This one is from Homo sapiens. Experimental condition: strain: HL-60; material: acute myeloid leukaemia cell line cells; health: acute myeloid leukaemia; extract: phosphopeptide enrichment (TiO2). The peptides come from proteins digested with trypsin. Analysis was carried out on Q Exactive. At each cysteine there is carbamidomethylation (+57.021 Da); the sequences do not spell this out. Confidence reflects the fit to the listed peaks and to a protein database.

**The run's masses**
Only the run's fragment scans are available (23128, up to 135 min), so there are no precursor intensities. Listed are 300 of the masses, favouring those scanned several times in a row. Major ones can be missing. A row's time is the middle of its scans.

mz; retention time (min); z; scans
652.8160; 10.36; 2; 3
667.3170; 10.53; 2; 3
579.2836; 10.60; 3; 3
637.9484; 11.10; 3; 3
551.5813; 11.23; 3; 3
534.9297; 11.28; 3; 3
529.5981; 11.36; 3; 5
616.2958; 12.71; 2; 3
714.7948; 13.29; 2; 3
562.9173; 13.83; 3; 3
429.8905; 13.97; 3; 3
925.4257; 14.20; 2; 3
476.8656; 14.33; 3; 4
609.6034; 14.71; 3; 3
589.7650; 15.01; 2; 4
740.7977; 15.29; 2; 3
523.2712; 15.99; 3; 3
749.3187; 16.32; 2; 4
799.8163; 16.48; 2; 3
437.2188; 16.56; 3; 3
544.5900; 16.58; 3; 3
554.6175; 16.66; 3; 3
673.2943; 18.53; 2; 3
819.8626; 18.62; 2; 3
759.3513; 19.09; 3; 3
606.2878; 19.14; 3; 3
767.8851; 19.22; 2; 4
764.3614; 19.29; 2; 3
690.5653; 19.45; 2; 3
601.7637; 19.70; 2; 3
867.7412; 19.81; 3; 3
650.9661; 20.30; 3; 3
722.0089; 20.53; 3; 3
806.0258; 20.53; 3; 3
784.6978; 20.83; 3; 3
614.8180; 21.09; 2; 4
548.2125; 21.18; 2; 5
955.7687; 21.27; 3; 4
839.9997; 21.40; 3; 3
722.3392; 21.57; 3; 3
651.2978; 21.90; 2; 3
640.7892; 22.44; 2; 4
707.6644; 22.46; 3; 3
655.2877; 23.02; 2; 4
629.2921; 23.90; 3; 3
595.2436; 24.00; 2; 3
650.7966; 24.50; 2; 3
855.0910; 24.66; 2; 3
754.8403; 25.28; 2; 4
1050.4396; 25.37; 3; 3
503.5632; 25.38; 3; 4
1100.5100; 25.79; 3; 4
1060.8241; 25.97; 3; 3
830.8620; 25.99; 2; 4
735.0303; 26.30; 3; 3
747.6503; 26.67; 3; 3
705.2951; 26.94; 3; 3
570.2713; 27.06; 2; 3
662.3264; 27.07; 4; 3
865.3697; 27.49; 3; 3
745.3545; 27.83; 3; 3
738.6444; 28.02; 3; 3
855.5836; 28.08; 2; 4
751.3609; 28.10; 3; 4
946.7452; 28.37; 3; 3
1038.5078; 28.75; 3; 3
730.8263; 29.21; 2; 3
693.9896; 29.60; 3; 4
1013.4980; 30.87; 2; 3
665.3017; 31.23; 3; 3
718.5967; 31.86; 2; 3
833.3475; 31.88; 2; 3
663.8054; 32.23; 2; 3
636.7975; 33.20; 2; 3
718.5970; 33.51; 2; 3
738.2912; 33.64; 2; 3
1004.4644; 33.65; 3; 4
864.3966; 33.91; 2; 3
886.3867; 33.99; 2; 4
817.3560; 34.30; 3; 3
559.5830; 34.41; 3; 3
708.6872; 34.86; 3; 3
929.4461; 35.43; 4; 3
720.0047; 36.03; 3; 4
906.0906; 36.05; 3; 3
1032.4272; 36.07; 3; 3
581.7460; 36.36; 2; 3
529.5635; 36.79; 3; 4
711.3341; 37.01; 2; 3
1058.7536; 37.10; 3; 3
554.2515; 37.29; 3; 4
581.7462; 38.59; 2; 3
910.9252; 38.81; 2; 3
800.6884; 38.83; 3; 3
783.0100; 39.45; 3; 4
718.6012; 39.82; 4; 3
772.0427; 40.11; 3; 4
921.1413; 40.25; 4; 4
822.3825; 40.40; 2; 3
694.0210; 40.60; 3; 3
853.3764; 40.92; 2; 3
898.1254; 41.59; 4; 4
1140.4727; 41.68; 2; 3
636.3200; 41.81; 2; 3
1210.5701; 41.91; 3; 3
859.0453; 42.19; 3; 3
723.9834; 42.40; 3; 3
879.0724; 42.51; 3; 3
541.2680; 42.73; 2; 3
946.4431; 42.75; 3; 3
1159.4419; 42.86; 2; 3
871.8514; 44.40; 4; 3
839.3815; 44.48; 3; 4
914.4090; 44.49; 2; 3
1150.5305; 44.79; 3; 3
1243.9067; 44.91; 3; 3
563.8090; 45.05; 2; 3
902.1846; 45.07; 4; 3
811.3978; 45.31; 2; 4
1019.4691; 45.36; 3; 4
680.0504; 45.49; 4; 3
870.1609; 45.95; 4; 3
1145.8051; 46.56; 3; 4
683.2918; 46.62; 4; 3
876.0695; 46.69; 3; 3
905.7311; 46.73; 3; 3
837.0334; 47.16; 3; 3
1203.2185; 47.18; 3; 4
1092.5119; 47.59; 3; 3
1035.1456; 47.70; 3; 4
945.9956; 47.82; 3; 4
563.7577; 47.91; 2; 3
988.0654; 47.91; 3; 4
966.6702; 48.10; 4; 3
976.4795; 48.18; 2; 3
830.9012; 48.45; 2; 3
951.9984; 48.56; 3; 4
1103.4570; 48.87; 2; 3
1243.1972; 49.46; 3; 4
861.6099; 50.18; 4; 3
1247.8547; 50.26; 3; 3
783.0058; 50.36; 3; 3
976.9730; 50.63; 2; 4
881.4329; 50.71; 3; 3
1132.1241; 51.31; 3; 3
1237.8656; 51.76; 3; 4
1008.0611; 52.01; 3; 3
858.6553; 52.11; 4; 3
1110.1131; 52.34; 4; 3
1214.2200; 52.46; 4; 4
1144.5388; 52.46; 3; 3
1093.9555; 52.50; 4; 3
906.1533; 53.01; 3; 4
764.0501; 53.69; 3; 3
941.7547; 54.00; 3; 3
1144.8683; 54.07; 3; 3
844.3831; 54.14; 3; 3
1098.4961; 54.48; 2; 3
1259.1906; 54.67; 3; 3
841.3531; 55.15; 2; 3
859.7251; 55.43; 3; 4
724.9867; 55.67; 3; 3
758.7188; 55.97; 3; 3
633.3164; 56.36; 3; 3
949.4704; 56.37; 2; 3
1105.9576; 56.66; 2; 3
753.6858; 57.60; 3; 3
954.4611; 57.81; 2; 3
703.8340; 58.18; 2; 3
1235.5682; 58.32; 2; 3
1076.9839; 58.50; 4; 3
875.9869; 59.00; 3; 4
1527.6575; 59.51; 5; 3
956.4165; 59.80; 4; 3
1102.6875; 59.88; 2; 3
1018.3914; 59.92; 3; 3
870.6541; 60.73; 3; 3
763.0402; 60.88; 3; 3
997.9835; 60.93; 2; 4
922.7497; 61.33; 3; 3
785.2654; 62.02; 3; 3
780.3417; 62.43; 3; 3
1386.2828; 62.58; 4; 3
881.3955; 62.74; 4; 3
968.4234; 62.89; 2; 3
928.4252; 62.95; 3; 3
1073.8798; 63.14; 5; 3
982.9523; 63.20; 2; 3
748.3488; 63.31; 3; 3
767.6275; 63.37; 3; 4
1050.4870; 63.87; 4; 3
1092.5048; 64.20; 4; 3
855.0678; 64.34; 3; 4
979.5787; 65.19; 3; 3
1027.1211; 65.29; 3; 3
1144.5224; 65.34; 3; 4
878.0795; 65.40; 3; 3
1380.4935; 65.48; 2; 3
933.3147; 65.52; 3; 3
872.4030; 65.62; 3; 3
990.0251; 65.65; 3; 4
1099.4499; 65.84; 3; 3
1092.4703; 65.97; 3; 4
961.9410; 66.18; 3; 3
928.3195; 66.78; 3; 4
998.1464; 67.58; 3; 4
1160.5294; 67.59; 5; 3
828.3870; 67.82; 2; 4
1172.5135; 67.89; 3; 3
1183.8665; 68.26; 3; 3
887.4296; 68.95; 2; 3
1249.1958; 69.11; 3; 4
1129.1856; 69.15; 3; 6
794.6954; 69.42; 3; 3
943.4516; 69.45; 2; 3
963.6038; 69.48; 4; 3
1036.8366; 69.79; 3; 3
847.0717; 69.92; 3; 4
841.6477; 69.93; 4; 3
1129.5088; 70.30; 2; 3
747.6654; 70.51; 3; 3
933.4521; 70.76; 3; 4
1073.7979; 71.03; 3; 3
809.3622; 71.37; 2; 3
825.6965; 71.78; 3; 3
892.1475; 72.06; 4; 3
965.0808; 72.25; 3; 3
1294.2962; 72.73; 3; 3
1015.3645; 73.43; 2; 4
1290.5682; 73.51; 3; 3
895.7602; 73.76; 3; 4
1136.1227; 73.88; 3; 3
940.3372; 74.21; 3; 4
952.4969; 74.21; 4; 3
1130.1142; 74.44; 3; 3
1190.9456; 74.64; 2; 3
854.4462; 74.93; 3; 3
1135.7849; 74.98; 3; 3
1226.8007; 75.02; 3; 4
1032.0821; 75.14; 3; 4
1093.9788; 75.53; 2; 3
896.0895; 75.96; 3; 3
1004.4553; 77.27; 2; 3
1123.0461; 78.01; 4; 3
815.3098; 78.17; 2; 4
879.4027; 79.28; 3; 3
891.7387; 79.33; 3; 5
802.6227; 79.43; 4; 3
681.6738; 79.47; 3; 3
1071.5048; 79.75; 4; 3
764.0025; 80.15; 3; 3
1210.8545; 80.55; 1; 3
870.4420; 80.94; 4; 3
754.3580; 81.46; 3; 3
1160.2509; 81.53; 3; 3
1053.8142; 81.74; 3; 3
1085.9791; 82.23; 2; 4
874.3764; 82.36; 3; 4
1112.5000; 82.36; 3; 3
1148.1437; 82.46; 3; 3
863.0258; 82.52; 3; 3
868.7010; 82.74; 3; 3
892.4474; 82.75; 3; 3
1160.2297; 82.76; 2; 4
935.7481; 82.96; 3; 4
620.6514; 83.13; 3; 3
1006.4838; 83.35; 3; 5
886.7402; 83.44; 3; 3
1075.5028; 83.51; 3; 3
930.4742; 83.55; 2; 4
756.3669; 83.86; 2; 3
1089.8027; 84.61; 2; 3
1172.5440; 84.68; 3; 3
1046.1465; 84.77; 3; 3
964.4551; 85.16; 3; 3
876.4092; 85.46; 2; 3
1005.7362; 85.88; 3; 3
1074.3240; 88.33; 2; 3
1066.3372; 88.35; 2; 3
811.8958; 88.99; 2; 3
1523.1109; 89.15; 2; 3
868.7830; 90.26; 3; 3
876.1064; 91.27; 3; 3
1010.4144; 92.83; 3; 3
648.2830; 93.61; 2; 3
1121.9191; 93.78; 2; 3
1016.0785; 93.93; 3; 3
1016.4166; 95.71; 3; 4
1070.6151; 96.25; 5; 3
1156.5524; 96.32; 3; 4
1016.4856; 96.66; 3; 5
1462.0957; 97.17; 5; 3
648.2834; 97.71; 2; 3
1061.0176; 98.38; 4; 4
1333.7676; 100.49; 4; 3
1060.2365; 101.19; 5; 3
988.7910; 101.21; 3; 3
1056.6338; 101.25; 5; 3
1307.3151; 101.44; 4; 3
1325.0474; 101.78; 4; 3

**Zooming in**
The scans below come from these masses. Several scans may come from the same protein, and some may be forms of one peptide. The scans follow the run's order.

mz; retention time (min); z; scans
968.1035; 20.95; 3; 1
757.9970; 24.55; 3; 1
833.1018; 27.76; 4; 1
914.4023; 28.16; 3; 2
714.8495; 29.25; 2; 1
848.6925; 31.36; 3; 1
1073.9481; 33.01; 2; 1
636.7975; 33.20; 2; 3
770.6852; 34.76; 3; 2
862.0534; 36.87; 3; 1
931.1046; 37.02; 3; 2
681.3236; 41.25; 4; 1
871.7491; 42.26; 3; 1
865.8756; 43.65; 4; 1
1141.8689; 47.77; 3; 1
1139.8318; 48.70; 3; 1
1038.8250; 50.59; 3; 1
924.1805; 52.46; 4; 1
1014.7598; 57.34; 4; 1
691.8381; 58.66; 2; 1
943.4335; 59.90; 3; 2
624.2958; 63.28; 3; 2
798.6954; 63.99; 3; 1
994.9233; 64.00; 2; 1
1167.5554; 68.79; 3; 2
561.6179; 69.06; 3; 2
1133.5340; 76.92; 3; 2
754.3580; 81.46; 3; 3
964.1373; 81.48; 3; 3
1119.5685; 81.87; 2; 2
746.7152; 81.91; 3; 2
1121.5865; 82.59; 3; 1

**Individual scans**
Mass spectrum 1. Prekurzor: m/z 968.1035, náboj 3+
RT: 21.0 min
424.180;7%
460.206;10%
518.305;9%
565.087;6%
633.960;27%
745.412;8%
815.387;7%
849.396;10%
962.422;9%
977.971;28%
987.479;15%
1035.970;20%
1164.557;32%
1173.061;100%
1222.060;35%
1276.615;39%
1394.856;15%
Annotation: b5 = 460.206 | y4 = 518.305 | y7 = 849.396 | p-17(3+) = 962.422 | y18(2+) = 1035.970 | y22-98(2+) = 1173.061 | y22(2+) = 1222.060 | y11 = 1276.615
Top candidate: LSSGDPSTSPSLSQTT[Phospho]PSKDTDDQSRK - 30%; else LSSGDPSTSPSLS[Phospho]QTTPSKDTDDQSRK - 10%; else LSSGDPSTSPS[Phospho]LSQTTPSKDTDDQSRK - 10%
The peaks do not settle the modification site.
From: Protein phosphatase EYA3 (EYA3, Q99504), if the peptide is right

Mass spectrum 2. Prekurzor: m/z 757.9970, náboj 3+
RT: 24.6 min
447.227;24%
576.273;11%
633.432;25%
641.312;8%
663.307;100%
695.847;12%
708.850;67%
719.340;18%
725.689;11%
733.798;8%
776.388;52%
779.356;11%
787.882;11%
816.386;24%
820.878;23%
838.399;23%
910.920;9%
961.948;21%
Annotation: y5 = 447.227 | y6 = 576.273 | y7 = 663.307 | y13(2+) = 695.847 | y8 = 776.388 | y16-98(2+) = 838.399
Top candidate: FSTYTS[Phospho]DKDENKLSEASGGR - 65%; else FSTYT[Phospho]SDKDENKLSEASGGR - 20%
The peaks do not settle the modification site.
From: Zinc finger CCCH domain-containing protein 15 (ZC3H15, Q8WU90)

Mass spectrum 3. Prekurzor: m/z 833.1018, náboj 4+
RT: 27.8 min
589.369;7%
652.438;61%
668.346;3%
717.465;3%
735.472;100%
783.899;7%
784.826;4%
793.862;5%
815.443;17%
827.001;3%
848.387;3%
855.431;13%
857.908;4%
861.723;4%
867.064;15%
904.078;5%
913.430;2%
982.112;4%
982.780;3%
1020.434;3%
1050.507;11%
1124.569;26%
Annotation: y5 = 668.346 | y13(2+) = 793.862 | y14(2+) = 857.908 | y15-17(2+) = 913.430 | y18(2+) = 1050.507
Top candidate: NS[Phospho]STDQGSDEEGSLQKEQESAMDKHNLER - 15%; else NSSTDQGS[Phospho]DEEGSLQKEQESAMDKHNLER - 15%; else NSS[Phospho]TDQGSDEEGSLQKEQESAMDKHNLER - 15%; else NSST[Phospho]DQGSDEEGSLQKEQESAMDKHNLER - 10%
The peaks do not settle the modification site.
From: General transcription factor 3C polypeptide 1 (GTF3C1, Q12789), if the peptide is right

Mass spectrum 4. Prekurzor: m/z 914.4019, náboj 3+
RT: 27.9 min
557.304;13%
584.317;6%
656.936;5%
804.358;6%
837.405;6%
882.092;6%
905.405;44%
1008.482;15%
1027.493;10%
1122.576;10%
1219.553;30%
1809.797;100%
Annotation: none made
Top candidate: unknown

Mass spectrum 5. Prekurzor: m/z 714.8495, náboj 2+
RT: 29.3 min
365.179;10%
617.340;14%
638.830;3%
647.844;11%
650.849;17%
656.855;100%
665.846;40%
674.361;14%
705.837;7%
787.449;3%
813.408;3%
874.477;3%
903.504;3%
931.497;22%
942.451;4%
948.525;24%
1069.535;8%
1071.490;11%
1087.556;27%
Annotation: b5 = 674.361 | p-18(2+) = 705.837 | b6 = 787.449 | b7 = 874.477 | a8 = 903.504 | b8 = 931.497 | b10-98 = 1087.556
Top candidate: RFIQELSGSS[Phospho]PK - 65%; else RFIQELSGS[Phospho]SPK - 20%
The peaks do not settle the modification site.
From: Transcription factor AP-4 (TFAP4, Q01664)

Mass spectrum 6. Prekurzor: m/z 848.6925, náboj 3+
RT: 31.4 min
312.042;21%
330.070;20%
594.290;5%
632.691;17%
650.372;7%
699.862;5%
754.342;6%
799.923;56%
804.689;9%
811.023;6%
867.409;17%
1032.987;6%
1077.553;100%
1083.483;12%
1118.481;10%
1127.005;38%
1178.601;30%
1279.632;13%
Annotation: y5 = 594.290 | y12-18(2+) = 699.862 | y6 = 754.342 | y7 = 867.409 | y9 = 1077.553 | y19-17(2+) = 1083.483 | y10 = 1178.601 | y11 = 1279.632
Top candidate: GHS[Phospho]TGYESDNHTTPILCGAQYR - 25%; else GHSTGYES[Phospho]DNHTTPILCGAQYR - 25%; else GHSTGY[Phospho]ESDNHTTPILCGAQYR - 20%; else GHST[Phospho]GYESDNHTTPILCGAQYR - 15%
The peaks do not settle the modification site.
From: Isoform 2 of Wilms tumor protein (WT1, P19544-2)

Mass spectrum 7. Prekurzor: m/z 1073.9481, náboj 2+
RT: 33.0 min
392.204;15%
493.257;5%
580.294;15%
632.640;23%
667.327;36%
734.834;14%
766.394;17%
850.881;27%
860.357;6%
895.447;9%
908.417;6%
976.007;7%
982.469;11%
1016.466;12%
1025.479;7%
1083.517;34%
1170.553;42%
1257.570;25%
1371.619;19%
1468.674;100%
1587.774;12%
Annotation: y5 = 493.257 | y6 = 580.294 | y7 = 667.327 | y15(2+) = 734.834 | y8 = 766.394 | y17-98(2+) = 850.881 | y9 = 895.447 | y10 = 982.469 | y11 = 1083.517 | y12 = 1170.553 | y13 = 1257.570 | y14 = 1371.619 | y15 = 1468.674
Top candidate: SFNYS[Phospho]PNSSTSEVSSTSASK - 90%; else S[Phospho]FNYSPNSSTSEVSSTSASK - 5%
The peaks do not settle the modification site.
From: Regulation of nuclear pre-mRNA domain-containing protein 2 (RPRD2, Q5VT52)

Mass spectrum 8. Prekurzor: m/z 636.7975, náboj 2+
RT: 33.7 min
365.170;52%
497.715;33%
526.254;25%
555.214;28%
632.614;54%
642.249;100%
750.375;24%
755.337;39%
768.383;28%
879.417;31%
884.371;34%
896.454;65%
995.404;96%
Annotation: y9-18(2+) = 497.715 | y5 = 555.214 | y6 = 642.249 | y7 = 755.337 | y8 = 884.371 | y9-17 = 995.404
Top candidate: FIQELSGSS[Phospho]PK - 75%; else FIQELSGS[Phospho]SPK - 15%
The peaks do not settle the modification site.
From: Transcription factor AP-4 (TFAP4, Q01664)

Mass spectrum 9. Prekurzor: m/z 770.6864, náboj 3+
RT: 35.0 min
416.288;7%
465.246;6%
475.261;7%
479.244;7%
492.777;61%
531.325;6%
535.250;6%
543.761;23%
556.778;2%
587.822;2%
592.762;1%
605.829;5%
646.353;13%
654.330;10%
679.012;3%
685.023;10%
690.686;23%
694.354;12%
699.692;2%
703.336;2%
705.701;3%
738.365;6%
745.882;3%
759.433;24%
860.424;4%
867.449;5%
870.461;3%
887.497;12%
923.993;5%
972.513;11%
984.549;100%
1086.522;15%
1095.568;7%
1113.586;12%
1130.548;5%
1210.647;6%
Annotation: y8(2+) = 492.777 | y4 = 531.325 | y10(2+) = 605.829 | y5 = 646.353 | y13-98(2+) = 745.882 | y6 = 759.433 | y15-98(2+) = 867.449 | y7-17 = 870.461 | y7 = 887.497 | y16-98(2+) = 923.993 | y17-98(2+) = 972.513 | y8 = 984.549 | y9-18 = 1095.568 | y9 = 1113.586 | y10 = 1210.647
Top candidate: TS[Phospho]PLKDNPS[Phospho]PEPQLDDIKR - 85%; else T[Phospho]SPLKDNPS[Phospho]PEPQLDDIKR - 15%
The peaks do not settle the modification site.
From: ELL-associated factor 1 (EAF1, Q96JC9)

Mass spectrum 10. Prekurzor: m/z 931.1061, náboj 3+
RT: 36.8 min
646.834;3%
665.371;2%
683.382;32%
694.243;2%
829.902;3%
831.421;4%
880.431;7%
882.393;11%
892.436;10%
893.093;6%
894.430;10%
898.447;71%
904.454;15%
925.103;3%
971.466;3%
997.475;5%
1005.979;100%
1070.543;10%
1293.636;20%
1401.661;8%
Annotation: y12-98(2+) = 646.834 | y6-18 = 665.371 | y6 = 683.382 | b14(2+) = 829.902 | b15(2+) = 894.430 | p-98(3+) = 898.447 | p-18(3+) = 925.103 | b17(2+) = 971.466 | b18-98(2+) = 1005.979 | b12 = 1401.661
Top candidate: RALVEFESNPEETREPGS[Phospho]PPSVQR - 60%
From: Coiled-coil domain-containing protein 86 (CCDC86, Q9H6F5), if the peptide is right

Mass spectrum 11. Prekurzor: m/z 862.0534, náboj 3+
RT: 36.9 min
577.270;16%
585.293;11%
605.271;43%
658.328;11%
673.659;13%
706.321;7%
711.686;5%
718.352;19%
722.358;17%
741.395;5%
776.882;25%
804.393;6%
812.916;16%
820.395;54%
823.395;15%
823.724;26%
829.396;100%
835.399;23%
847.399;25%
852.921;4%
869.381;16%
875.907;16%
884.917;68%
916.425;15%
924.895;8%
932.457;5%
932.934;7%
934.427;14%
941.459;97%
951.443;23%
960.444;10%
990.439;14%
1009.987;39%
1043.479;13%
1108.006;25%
Annotation: a5 = 577.270 | y5 = 585.293 | b5 = 605.271 | b11(2+) = 658.328 | b6 = 718.352 | b12(2+) = 722.358 | y13-98(2+) = 776.882 | y14-98(2+) = 820.395 | p-98(3+) = 829.396 | b14(2+) = 835.399 | b7 = 847.399 | y14(2+) = 869.381 | y15-98(2+) = 884.917 | b8-18 = 916.425 | y15-18(2+) = 924.895 | b8 = 934.427 | y16-98(2+) = 941.459 | b16-98(2+) = 951.443 | y16(2+) = 990.439 | y17-98(2+) = 1009.987 | y9-98 = 1043.479 | b19-98(2+) = 1108.006
Top candidate: [Gln->pyro-Glu]-QQDLHLESPQRQPEYS[Phospho]PESPR - 80%; else [Gln->pyro-Glu]-QQDLHLESPQRQPEYSPES[Phospho]PR - 15%
The peaks do not settle the modification site.
From: Coiled-coil domain-containing protein 86 (CCDC86, Q9H6F5)

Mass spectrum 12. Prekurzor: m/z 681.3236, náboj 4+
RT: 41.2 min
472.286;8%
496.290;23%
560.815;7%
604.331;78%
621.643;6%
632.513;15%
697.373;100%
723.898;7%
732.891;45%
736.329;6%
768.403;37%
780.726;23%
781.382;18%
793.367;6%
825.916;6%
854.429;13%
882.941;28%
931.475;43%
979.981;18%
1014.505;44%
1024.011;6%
Annotation: y10(2+) = 496.290 | y11(2+) = 560.815 | y12(2+) = 604.331 | y13(2+) = 697.373 | y14(2+) = 732.891 | y15(2+) = 768.403 | y16(2+) = 825.916 | y17(2+) = 854.429 | y18(2+) = 882.941 | y19(2+) = 931.475 | y21-98(2+) = 1014.505
Top candidate: AAAAPGASPS[Phospho]PGGDAAWSEAGPGPRPLAR - 80%; else AAAAPGAS[Phospho]PSPGGDAAWSEAGPGPRPLAR - 10%
The peaks do not settle the modification site.
From: DNA mismatch repair protein Msh6 (MSH6, P52701)

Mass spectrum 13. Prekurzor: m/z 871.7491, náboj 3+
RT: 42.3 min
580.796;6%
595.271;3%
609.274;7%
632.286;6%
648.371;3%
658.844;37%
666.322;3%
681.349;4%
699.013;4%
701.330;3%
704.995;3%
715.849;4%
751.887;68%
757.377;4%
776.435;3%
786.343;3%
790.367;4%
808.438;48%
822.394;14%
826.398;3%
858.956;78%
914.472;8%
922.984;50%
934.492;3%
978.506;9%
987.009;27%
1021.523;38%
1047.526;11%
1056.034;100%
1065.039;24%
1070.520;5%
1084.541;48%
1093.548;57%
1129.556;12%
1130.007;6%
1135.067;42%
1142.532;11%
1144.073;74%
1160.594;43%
Annotation: y11(2+) = 580.796 | y6 = 648.371 | y12(2+) = 658.844 | y13(2+) = 751.887 | y7 = 776.435 | y14(2+) = 808.438 | y15(2+) = 858.956 | y16-17(2+) = 914.472 | y16(2+) = 922.984 | y9 = 934.492 | y17-17(2+) = 978.506 | y17(2+) = 987.009 | y18-98(2+) = 1021.523 | y19-98(2+) = 1065.039 | y18(2+) = 1070.520 | y20-98(2+) = 1093.548 | y20(2+) = 1142.532 | y21-98(2+) = 1144.073 | y11 = 1160.594
Top candidate: EVTGSS[Phospho]QQTLWRPEGTQSTATLR - 95%
From: Transmembrane channel-like protein 6 (TMC6, Q7Z403)

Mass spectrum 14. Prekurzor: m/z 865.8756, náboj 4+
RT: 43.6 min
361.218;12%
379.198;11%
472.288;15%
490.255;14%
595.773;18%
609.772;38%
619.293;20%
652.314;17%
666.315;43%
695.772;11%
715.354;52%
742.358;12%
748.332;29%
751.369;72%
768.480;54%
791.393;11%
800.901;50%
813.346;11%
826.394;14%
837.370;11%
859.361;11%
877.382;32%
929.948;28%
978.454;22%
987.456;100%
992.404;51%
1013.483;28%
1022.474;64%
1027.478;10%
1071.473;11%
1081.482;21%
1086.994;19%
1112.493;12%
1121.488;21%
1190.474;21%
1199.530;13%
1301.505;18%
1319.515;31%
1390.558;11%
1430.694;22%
Annotation: none made
Top candidate: no reliable match

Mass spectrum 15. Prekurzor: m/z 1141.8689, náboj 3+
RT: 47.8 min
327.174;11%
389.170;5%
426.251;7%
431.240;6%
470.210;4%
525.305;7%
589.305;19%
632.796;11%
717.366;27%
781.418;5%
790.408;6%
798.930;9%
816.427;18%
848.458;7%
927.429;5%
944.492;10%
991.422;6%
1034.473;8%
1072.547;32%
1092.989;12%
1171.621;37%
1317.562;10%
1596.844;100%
Annotation: b4 = 389.170 | y3 = 431.240 | internal PTQVV = 525.305 | y5 = 589.305 | y6 = 717.366 | y14-17(2+) = 790.408 | y14(2+) = 798.930 | y7 = 816.427 | y15(2+) = 848.458 | y8 = 944.492 | y9 = 1072.547 | y10 = 1171.621 | y14 = 1596.844
Top candidate: ASETVSEAS[Phospho]PGSTASQTGVPTQVVQQVQGTQQR - 45%; else ASETVS[Phospho]EASPGSTASQTGVPTQVVQQVQGTQQR - 10%; else ASETVSEASPGSTAS[Phospho]QTGVPTQVVQQVQGTQQR - 10%; else ASETVSEASPGS[Phospho]TASQTGVPTQVVQQVQGTQQR - 10%
The peaks do not settle the modification site.
From: MHC class II regulatory factor RFX1 (RFX1, P22670), if the peptide is right

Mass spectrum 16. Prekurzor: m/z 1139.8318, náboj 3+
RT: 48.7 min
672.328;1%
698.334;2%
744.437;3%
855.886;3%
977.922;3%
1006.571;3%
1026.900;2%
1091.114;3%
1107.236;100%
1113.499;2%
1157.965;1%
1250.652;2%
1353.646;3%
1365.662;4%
Annotation: b6 = 672.328 | b14-98(2+) = 698.334 | y6 = 744.437 | b17-98(2+) = 855.886 | b19-98(2+) = 977.922 | y8 = 1006.571 | b19(2+) = 1026.900 | y11 = 1365.662
Top candidate: ARTDEVPAGGS[Phospho]RSEAEDEDDEDYVPYVPLR - 30%; else ARTDEVPAGGSRS[Phospho]EAEDEDDEDYVPYVPLR - 30%
The peaks do not settle the modification site.
From: Probable ATP-dependent RNA helicase DDX41 (DDX41, Q9UJV9), if the peptide is right

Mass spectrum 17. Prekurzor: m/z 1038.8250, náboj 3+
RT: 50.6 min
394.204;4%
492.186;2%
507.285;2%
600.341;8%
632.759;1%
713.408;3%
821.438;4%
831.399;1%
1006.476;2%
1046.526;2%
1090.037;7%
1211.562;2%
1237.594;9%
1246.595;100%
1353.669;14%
Annotation: b4-18 = 492.186 | y14(2+) = 821.438 | y18(2+) = 1046.526 | y19(2+) = 1090.037 | y22-18(2+) = 1237.594 | y22(2+) = 1246.595 | y24(2+) = 1353.669
Top candidate: S[Phospho]LQTLPTDSSTFDTDTFCPPRPKPVAR - 60%
From: Mitochondrial dynamics protein MIEF1 (MIEF1, Q9NQG6), if the peptide is right

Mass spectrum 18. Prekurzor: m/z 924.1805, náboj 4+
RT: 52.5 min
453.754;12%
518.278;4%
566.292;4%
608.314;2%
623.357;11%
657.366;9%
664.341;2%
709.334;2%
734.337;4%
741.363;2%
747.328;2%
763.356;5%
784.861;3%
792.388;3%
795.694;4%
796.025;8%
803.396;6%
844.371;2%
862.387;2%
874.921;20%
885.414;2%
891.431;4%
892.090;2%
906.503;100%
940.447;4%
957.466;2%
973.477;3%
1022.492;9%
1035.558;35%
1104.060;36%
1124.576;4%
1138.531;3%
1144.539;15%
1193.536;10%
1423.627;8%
Annotation: none made
Top candidate: no reliable match

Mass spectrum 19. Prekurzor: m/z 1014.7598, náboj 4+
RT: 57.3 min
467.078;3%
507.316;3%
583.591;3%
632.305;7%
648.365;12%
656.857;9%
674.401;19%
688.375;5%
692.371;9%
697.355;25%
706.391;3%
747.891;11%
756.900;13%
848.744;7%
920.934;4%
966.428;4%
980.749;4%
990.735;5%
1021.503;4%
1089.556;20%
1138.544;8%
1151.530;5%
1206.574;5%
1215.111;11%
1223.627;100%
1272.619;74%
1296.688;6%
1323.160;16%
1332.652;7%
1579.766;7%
Annotation: y12-98(2+) = 648.365 | b12(2+) = 656.857 | y6 = 674.401 | b6-18 = 688.375 | b13(2+) = 692.371 | y12(2+) = 697.355 | b6 = 706.391 | b14-18(2+) = 747.891 | b14(2+) = 756.900 | y24(3+) = 848.744 | y17(2+) = 920.934 | y24-98(2+) = 1223.627 | y24(2+) = 1272.619 | b26-18(2+) = 1323.160
Top candidate: HPELTKPPPLMAAEPTAPLSHSASSDPADRLS[Phospho]PFLAAR - 60%
From: TBC1 domain family member 24 (TBC1D24, Q9ULP9), if the peptide is right

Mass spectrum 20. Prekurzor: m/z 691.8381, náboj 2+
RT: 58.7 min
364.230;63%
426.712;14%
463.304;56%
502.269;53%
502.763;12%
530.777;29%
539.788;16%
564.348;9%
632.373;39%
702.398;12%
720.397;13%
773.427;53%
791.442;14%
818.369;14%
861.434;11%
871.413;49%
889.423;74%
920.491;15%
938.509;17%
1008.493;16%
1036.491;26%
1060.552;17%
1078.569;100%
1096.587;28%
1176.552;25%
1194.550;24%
Annotation: b3 = 364.230 | b4 = 463.304 | b5 = 564.348 | b7-98 = 720.397 | b8-98 = 791.442 | b7 = 818.369 | b8-18 = 871.413 | b8 = 889.423 | b9-98 = 938.509 | a9 = 1008.493 | b9 = 1036.491 | b11-98 = 1096.587 | b11-18 = 1176.552 | b11 = 1194.550
Top candidate: LIHVTS[Phospho]SAFTGLG - 75%; else LIHVTSS[Phospho]AFTGLG - 20%
The peaks do not settle the modification site.
From: Unconventional myosin-XIX (MYO19, Q96H55)

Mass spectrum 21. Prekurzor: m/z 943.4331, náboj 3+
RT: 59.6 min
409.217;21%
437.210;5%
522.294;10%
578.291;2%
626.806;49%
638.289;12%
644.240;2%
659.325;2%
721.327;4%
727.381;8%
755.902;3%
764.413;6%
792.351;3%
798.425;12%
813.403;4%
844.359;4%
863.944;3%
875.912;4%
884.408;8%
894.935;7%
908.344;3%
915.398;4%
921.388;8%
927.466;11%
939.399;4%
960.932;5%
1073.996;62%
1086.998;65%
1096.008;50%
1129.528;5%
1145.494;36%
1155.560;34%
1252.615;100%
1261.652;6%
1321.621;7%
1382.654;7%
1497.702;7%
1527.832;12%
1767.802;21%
Annotation: b5-18 = 522.294 | y10(2+) = 578.291 | y11(2+) = 626.806 | y6 = 727.381 | y14(2+) = 792.351 | y7 = 798.425 | y16(2+) = 884.408 | y8 = 927.466 | y21-98(2+) = 1096.008 | y10 = 1155.560 | y11 = 1252.615 | y16 = 1767.802
Top candidate: DLPTIPGVTS[Phospho]PSSDEPPMEASQSHLR - 75%; else DLPTIPGVT[Phospho]SPSSDEPPMEASQSHLR - 15%
The peaks do not settle the modification site.
From: Eukaryotic translation initiation factor 4E-binding protein 1 (EIF4EBP1, Q13541)

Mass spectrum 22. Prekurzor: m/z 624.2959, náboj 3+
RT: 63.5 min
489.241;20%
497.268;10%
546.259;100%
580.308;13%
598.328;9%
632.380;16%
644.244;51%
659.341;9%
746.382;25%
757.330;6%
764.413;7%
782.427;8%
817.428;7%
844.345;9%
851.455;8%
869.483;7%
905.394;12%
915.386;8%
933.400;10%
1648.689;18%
Annotation: y5-98 = 489.241 | internal PGLSAA = 497.268 | y6-98 = 546.259 | y6 = 644.244 | y7-98 = 659.341 | y8-98 = 746.382 | y7 = 757.330 | y17-98(2+) = 764.413 | y9-98 = 817.428 | y8 = 844.345 | y9 = 915.386
Top candidate: NMPGLSAATLASLGGTSS[Phospho]R - 35%; else NMPGLSAATLASLGGTS[Phospho]SR - 35%; else NMPGLSAATLASLGGT[Phospho]SSR - 20%
The peaks do not settle the modification site.
From: Leucine-rich repeat flightless-interacting protein 1 (LRRFIP1, Q32MZ4)

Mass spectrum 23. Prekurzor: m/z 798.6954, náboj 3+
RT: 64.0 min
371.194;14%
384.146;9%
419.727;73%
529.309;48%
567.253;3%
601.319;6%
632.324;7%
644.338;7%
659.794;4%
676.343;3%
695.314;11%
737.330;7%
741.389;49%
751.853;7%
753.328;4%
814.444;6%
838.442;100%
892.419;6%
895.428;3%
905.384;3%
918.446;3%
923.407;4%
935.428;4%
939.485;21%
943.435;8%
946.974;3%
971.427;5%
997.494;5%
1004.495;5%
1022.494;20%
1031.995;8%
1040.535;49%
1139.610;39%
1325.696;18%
Annotation: y7(2+) = 371.194 | y8(2+) = 419.727 | y5 = 529.309 | y6 = 644.338 | y7 = 741.389 | y8 = 838.442 | y9 = 939.485 | b10-98 = 971.427 | y20-17(2+) = 1031.995 | y10 = 1040.535 | y11 = 1139.610 | y12 = 1325.696
Top candidate: S[Phospho]FSTGSDLGHWVTTPPDIPGSR - 40%; else SFS[Phospho]TGSDLGHWVTTPPDIPGSR - 20%; else SFSTGS[Phospho]DLGHWVTTPPDIPGSR - 15%; else SFST[Phospho]GSDLGHWVTTPPDIPGSR - 10%
The peaks do not settle the modification site.
From: Mitochondrial outer membrane protein SLC25A46 (SLC25A46, Q96AG3)

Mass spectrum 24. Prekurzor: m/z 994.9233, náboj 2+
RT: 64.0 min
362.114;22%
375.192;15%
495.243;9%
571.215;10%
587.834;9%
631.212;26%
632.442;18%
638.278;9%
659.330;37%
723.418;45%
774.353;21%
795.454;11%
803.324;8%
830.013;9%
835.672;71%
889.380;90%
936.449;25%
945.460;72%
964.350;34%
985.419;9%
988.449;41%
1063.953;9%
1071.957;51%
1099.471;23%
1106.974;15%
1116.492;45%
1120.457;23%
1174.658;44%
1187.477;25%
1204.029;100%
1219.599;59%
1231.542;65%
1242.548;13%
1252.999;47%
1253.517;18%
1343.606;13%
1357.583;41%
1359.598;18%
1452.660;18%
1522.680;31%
Annotation: y3 = 375.192 | y5 = 659.330 | y6 = 774.353 | y7 = 889.380 | y8 = 988.449 | y9-17 = 1099.471 | y9 = 1116.492 | y10 = 1231.542 | y11 = 1359.598 | y12 = 1522.680
Top candidate: DTSYYQDQVDDFHEAR - 99%
From: Something about silencing protein 10 (UTP3, Q9NQZ2)

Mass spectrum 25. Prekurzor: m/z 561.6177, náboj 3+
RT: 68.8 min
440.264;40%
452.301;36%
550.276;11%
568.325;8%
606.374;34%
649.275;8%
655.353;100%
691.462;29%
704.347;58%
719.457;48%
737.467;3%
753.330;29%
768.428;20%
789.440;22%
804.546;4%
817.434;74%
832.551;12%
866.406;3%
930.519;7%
Annotation: y4-98 = 440.264 | b4-98 = 452.301 | b4 = 550.276 | y5-98 = 568.325 | b6-98 = 606.374 | y5-17 = 649.275 | y6-98 = 655.353 | b6 = 704.347 | b7-98 = 719.457 | y6 = 753.330 | a7 = 789.440 | b7 = 817.434 | b8 = 930.519
Top candidate: RLS[Phospho]LPGLLSQVS[Phospho]PR - 90%
From: Alsin (ALS2, Q96Q42)

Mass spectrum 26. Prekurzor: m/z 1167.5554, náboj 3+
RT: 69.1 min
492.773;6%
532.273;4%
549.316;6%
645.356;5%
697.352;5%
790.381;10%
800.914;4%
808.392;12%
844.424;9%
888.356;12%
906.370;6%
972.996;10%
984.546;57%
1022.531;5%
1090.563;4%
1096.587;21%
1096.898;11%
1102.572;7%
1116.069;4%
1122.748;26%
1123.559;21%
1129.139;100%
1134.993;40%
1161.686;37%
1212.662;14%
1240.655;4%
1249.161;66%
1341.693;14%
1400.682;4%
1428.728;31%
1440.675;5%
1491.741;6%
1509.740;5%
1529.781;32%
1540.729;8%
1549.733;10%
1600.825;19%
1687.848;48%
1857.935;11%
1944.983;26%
Annotation: y8(2+) = 492.773 | y4 = 532.273 | y9(2+) = 549.316 | y5 = 645.356 | internal PNKIED = 697.352 | y14(2+) = 800.914 | y15(2+) = 844.424 | b8-98 = 906.370 | y18(2+) = 972.996 | y8 = 984.546 | y19(2+) = 1022.531 | y10 = 1212.662 | y24-17(2+) = 1240.655 | y24(2+) = 1249.161 | y11 = 1341.693 | y12 = 1428.728 | y28(2+) = 1509.740 | y13 = 1529.781 | b29-18(2+) = 1540.729 | b29(2+) = 1549.733 | y14 = 1600.825 | y15 = 1687.848 | y17 = 1857.935 | y18 = 1944.983
Top candidate: EVSS[Phospho]RPST[Phospho]PGLSVVSGISATSEDIPNKIEDLR - 35%; else EVS[Phospho]SRPST[Phospho]PGLSVVSGISATSEDIPNKIEDLR - 25%; else EVSSRPS[Phospho]T[Phospho]PGLSVVSGISATSEDIPNKIEDLR - 15%; else EVS[Phospho]S[Phospho]RPSTPGLSVVSGISATSEDIPNKIEDLR - 10%
The peaks do not settle the modification site.
From: GTPase-activating protein and VPS9 domain-containing protein 1 (GAPVD1, Q14C86)

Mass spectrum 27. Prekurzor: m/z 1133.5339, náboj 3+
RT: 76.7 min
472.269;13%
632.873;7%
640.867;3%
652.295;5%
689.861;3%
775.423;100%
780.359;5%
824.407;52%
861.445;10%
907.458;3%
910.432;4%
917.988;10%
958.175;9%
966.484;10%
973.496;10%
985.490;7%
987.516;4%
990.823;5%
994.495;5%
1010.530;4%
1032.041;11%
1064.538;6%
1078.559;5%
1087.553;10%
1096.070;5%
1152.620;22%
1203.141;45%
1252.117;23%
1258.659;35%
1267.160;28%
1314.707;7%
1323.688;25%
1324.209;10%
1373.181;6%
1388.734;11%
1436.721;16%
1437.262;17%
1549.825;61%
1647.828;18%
Annotation: y4 = 472.269 | y12-98(2+) = 640.867 | y12(2+) = 689.861 | y15-98(2+) = 775.423 | y15(2+) = 824.407 | y17-98(2+) = 861.445 | y17(2+) = 910.432 | y18-98(2+) = 917.988 | y20-98(2+) = 1032.041 | y9 = 1064.538 | y21-98(2+) = 1096.070 | y11-98 = 1152.620 | y23-98(2+) = 1203.141 | y23(2+) = 1252.117 | y24-98(2+) = 1267.160 | y25-98(2+) = 1323.688 | y15-98 = 1549.825 | y15 = 1647.828
Top candidate: SSSS[Phospho]PELQTLQDILGDPGDKADVGRLS[Phospho]PEVK - 55%; else SSS[Phospho]SPELQTLQDILGDPGDKADVGRLS[Phospho]PEVK - 15%; else SS[Phospho]SSPELQTLQDILGDPGDKADVGRLS[Phospho]PEVK - 15%; else S[Phospho]SSSPELQTLQDILGDPGDKADVGRLS[Phospho]PEVK - 5%
The peaks do not settle the modification site.
From: Tuberin (TSC2, P49815)

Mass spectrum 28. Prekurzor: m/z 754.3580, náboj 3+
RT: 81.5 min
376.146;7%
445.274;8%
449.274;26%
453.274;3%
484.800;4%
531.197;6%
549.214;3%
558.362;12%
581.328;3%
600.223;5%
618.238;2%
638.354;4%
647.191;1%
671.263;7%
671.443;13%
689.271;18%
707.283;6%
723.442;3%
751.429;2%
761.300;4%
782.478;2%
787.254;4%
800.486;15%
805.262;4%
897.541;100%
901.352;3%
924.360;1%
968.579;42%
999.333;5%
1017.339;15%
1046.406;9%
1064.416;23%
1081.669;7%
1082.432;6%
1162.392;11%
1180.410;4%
Annotation: y4 = 445.274 | y8(2+) = 449.274 | internal PEIL = 453.274 | y9(2+) = 484.800 | b5-98 = 549.214 | y5 = 558.362 | internal PEILQ = 581.328 | internal PEILQG = 638.354 | b5 = 647.191 | y6 = 671.443 | b7-98 = 707.283 | y7-18 = 782.478 | b7-18 = 787.254 | y7 = 800.486 | b7 = 805.262 | y8 = 897.541 | y9 = 968.579 | b9-18 = 999.333 | b9 = 1017.339 | y10 = 1081.669 | b10-98 = 1082.432 | b10-18 = 1162.392 | b10 = 1180.410
Top candidate: AS[Phospho]TFCGTPDYIAPEILQGLK - 55%; else AST[Phospho]FCGTPDYIAPEILQGLK - 40%
The peaks do not settle the modification site.
From: Protein kinase C delta type (PRKCD, Q05655)

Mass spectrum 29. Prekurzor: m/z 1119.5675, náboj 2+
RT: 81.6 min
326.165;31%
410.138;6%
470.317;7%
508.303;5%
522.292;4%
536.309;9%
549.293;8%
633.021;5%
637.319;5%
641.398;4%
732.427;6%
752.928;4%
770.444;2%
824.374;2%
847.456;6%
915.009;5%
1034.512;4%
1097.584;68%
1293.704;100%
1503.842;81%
Annotation: b3 = 410.138 | b5-98 = 522.292 | internal PLDPL = 536.309 | y10(2+) = 549.293 | b6-98 = 637.319 | y6 = 641.398 | y7 = 770.444 | b8-98 = 847.456 | y17(2+) = 915.009 | y10 = 1097.584 | y12 = 1293.704 | y14 = 1503.842
Top candidate: S[Phospho]ELPLDPLPVPTEEGNPLLK - 90%
From: Neutral amino acid transporter B(0) (SLC1A5, Q15758)

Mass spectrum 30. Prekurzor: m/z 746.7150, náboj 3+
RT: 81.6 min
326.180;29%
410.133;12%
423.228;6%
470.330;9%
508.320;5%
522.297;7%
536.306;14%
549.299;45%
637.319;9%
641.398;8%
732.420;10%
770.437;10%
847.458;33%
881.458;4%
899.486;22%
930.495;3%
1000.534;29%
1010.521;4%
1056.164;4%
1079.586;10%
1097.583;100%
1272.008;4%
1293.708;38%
The same neutral mass as scan 29, in a different charge state and at about the same time. Recurring here: that scan's b3, y6, y7, y10, y10(2+) and y12.
Annotation: b3 = 410.133 | internal PLDP = 423.228 | y4 = 470.330 | b5-98 = 522.297 | internal PLDPL = 536.306 | y10(2+) = 549.299 | b6-98 = 637.319 | y6 = 641.398 | y7 = 770.437 | b8-98 = 847.458 | y8-18 = 881.458 | y8 = 899.486 | y9 = 1000.534 | y10-18 = 1079.586 | y10 = 1097.583 | y12 = 1293.708
Top candidate: S[Phospho]ELPLDPLPVPTEEGNPLLK - 99%
From: Neutral amino acid transporter B(0) (SLC1A5, Q15758)

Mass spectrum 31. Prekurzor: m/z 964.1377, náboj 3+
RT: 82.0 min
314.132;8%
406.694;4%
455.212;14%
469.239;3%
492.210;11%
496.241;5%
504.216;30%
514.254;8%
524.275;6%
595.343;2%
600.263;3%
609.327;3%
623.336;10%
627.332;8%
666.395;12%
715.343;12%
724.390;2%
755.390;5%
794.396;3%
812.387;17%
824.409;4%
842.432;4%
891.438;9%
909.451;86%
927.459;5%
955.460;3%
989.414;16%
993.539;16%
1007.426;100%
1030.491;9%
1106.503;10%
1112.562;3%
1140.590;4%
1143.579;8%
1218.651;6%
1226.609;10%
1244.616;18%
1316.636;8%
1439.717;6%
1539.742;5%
Annotation: b5-18 = 496.241 | b5 = 514.254 | b6-18 = 609.327 | b6 = 627.332 | b7 = 755.390 | b8-18 = 824.409 | b8 = 842.432 | b9-18 = 955.460 | b10 = 1030.491 | b11 = 1143.579 | b12-18 = 1226.609 | b12 = 1244.616 | b15-18 = 1539.742
Top candidate: EAEALLQSMGLTPESPIVPPPM[Oxidation]S[Phospho]PSSK at M+1 - 40%; else EAEALLQSMGLTPES[Phospho]PIVPPPM[Oxidation]SPSSK at M+1 - 35%; else EAEALLQSMGLTPESPIVPPPM[Oxidation]SPS[Phospho]SK at M+1 - 5%; else EAEALLQSMGLTPESPIVPPPM[Oxidation]SPSS[Phospho]K at M+1 - 5%
The peaks do not settle the modification site.
From: Isoform 2B of Cytoplasmic dynein 1 intermediate chain 2 (DYNC1I2, Q13409-2)

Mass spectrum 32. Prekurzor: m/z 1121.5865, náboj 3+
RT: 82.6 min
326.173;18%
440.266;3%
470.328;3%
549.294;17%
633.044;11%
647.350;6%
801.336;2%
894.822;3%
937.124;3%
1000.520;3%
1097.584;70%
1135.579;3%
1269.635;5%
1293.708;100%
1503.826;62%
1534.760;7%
Annotation: y4 = 470.328 | y10(2+) = 549.294 | y12(2+) = 647.350 | y9 = 1000.520 | y10 = 1097.584 | y12 = 1293.708 | y14 = 1503.826 | b13 = 1534.760
Top candidate: STEPELIQVKS[Phospho]ELPLDPLPVPTEEGNPLLK - 30%; else S[Phospho]TEPELIQVKSELPLDPLPVPTEEGNPLLK - 15%; else ST[Phospho]EPELIQVKSELPLDPLPVPTEEGNPLLK - 15%
The peaks do not settle the modification site.
From: Neutral amino acid transporter B(0) (SLC1A5, Q15758), if the peptide is right

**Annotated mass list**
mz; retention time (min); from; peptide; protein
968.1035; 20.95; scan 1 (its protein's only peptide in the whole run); LSSGDPSTSPSLSQTT[Phospho]PSKDTDDQSRK (only a guess); EYA3, if the peptide is right (rests on one peptide)
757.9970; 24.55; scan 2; FSTYTS[Phospho]DKDENKLSEASGGR (site uncertain); ZC3H15
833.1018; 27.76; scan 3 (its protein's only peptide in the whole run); NS[Phospho]STDQGSDEEGSLQKEQESAMDKHNLER (only a guess); GTF3C1, if the peptide is right (rests on one peptide)
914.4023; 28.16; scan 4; unlabelled; -
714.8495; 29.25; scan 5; RFIQELSGSS[Phospho]PK (site uncertain); TFAP4
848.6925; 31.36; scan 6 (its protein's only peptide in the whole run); GHS[Phospho]TGYESDNHTTPILCGAQYR (site uncertain); WT1 (rests on one peptide)
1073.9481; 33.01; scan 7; SFNYS[Phospho]PNSSTSEVSSTSASK (site uncertain); RPRD2
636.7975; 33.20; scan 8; FIQELSGSS[Phospho]PK (site uncertain); TFAP4
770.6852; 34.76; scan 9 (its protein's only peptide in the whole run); TS[Phospho]PLKDNPS[Phospho]PEPQLDDIKR (site uncertain); EAF1 (rests on one peptide)
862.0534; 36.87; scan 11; [Gln->pyro-Glu]-QQDLHLESPQRQPEYS[Phospho]PESPR (site uncertain); CCDC86
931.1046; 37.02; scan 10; RALVEFESNPEETREPGS[Phospho]PPSVQR (uncertain); CCDC86, if the peptide is right
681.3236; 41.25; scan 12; AAAAPGASPS[Phospho]PGGDAAWSEAGPGPRPLAR (site uncertain); MSH6
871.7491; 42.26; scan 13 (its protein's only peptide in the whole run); EVTGSS[Phospho]QQTLWRPEGTQSTATLR; TMC6 (rests on one peptide)
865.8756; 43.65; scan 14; unlabelled; -
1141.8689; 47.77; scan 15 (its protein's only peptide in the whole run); ASETVSEAS[Phospho]PGSTASQTGVPTQVVQQVQGTQQR (only a guess); RFX1, if the peptide is right (rests on one peptide)
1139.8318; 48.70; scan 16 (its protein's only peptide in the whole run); ARTDEVPAGGS[Phospho]RSEAEDEDDEDYVPYVPLR (only a guess); DDX41, if the peptide is right (rests on one peptide)
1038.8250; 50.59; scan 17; S[Phospho]LQTLPTDSSTFDTDTFCPPRPKPVAR (uncertain); MIEF1, if the peptide is right
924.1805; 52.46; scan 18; unlabelled; -
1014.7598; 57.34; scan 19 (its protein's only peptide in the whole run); HPELTKPPPLMAAEPTAPLSHSASSDPADRLS[Phospho]PFLAAR (uncertain); TBC1D24, if the peptide is right (rests on one peptide)
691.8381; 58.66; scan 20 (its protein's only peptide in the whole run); LIHVTS[Phospho]SAFTGLG (site uncertain); MYO19 (rests on one peptide)
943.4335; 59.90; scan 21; DLPTIPGVTS[Phospho]PSSDEPPMEASQSHLR (site uncertain); EIF4EBP1
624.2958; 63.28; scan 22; NMPGLSAATLASLGGTSS[Phospho]R (site uncertain); LRRFIP1
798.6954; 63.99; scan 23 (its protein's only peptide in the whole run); S[Phospho]FSTGSDLGHWVTTPPDIPGSR (site uncertain); SLC25A46 (rests on one peptide)
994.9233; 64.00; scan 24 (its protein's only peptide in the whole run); DTSYYQDQVDDFHEAR; UTP3 (rests on one peptide)
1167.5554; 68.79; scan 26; EVSS[Phospho]RPST[Phospho]PGLSVVSGISATSEDIPNKIEDLR (site uncertain); GAPVD1
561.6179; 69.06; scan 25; RLS[Phospho]LPGLLSQVS[Phospho]PR; ALS2
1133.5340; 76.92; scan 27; SSSS[Phospho]PELQTLQDILGDPGDKADVGRLS[Phospho]PEVK (site uncertain); TSC2
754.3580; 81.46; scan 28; AS[Phospho]TFCGTPDYIAPEILQGLK (site uncertain); PRKCD
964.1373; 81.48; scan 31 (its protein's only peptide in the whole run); EAEALLQSMGLTPESPIVPPPM[Oxidation]S[Phospho]PSSK at M+1 (site uncertain); DYNC1I2 (rests on one peptide)
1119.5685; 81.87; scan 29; S[Phospho]ELPLDPLPVPTEEGNPLLK; SLC1A5
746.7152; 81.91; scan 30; S[Phospho]ELPLDPLPVPTEEGNPLLK; SLC1A5
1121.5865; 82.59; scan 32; STEPELIQVKS[Phospho]ELPLDPLPVPTEEGNPLLK (only a guess); SLC1A5, if the peptide is right

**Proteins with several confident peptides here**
- Scans 5 and 8: 2 peptides of Transcription factor AP-4 (TFAP4, Q01664). These scans cover residues 115-126 of its 338 residues.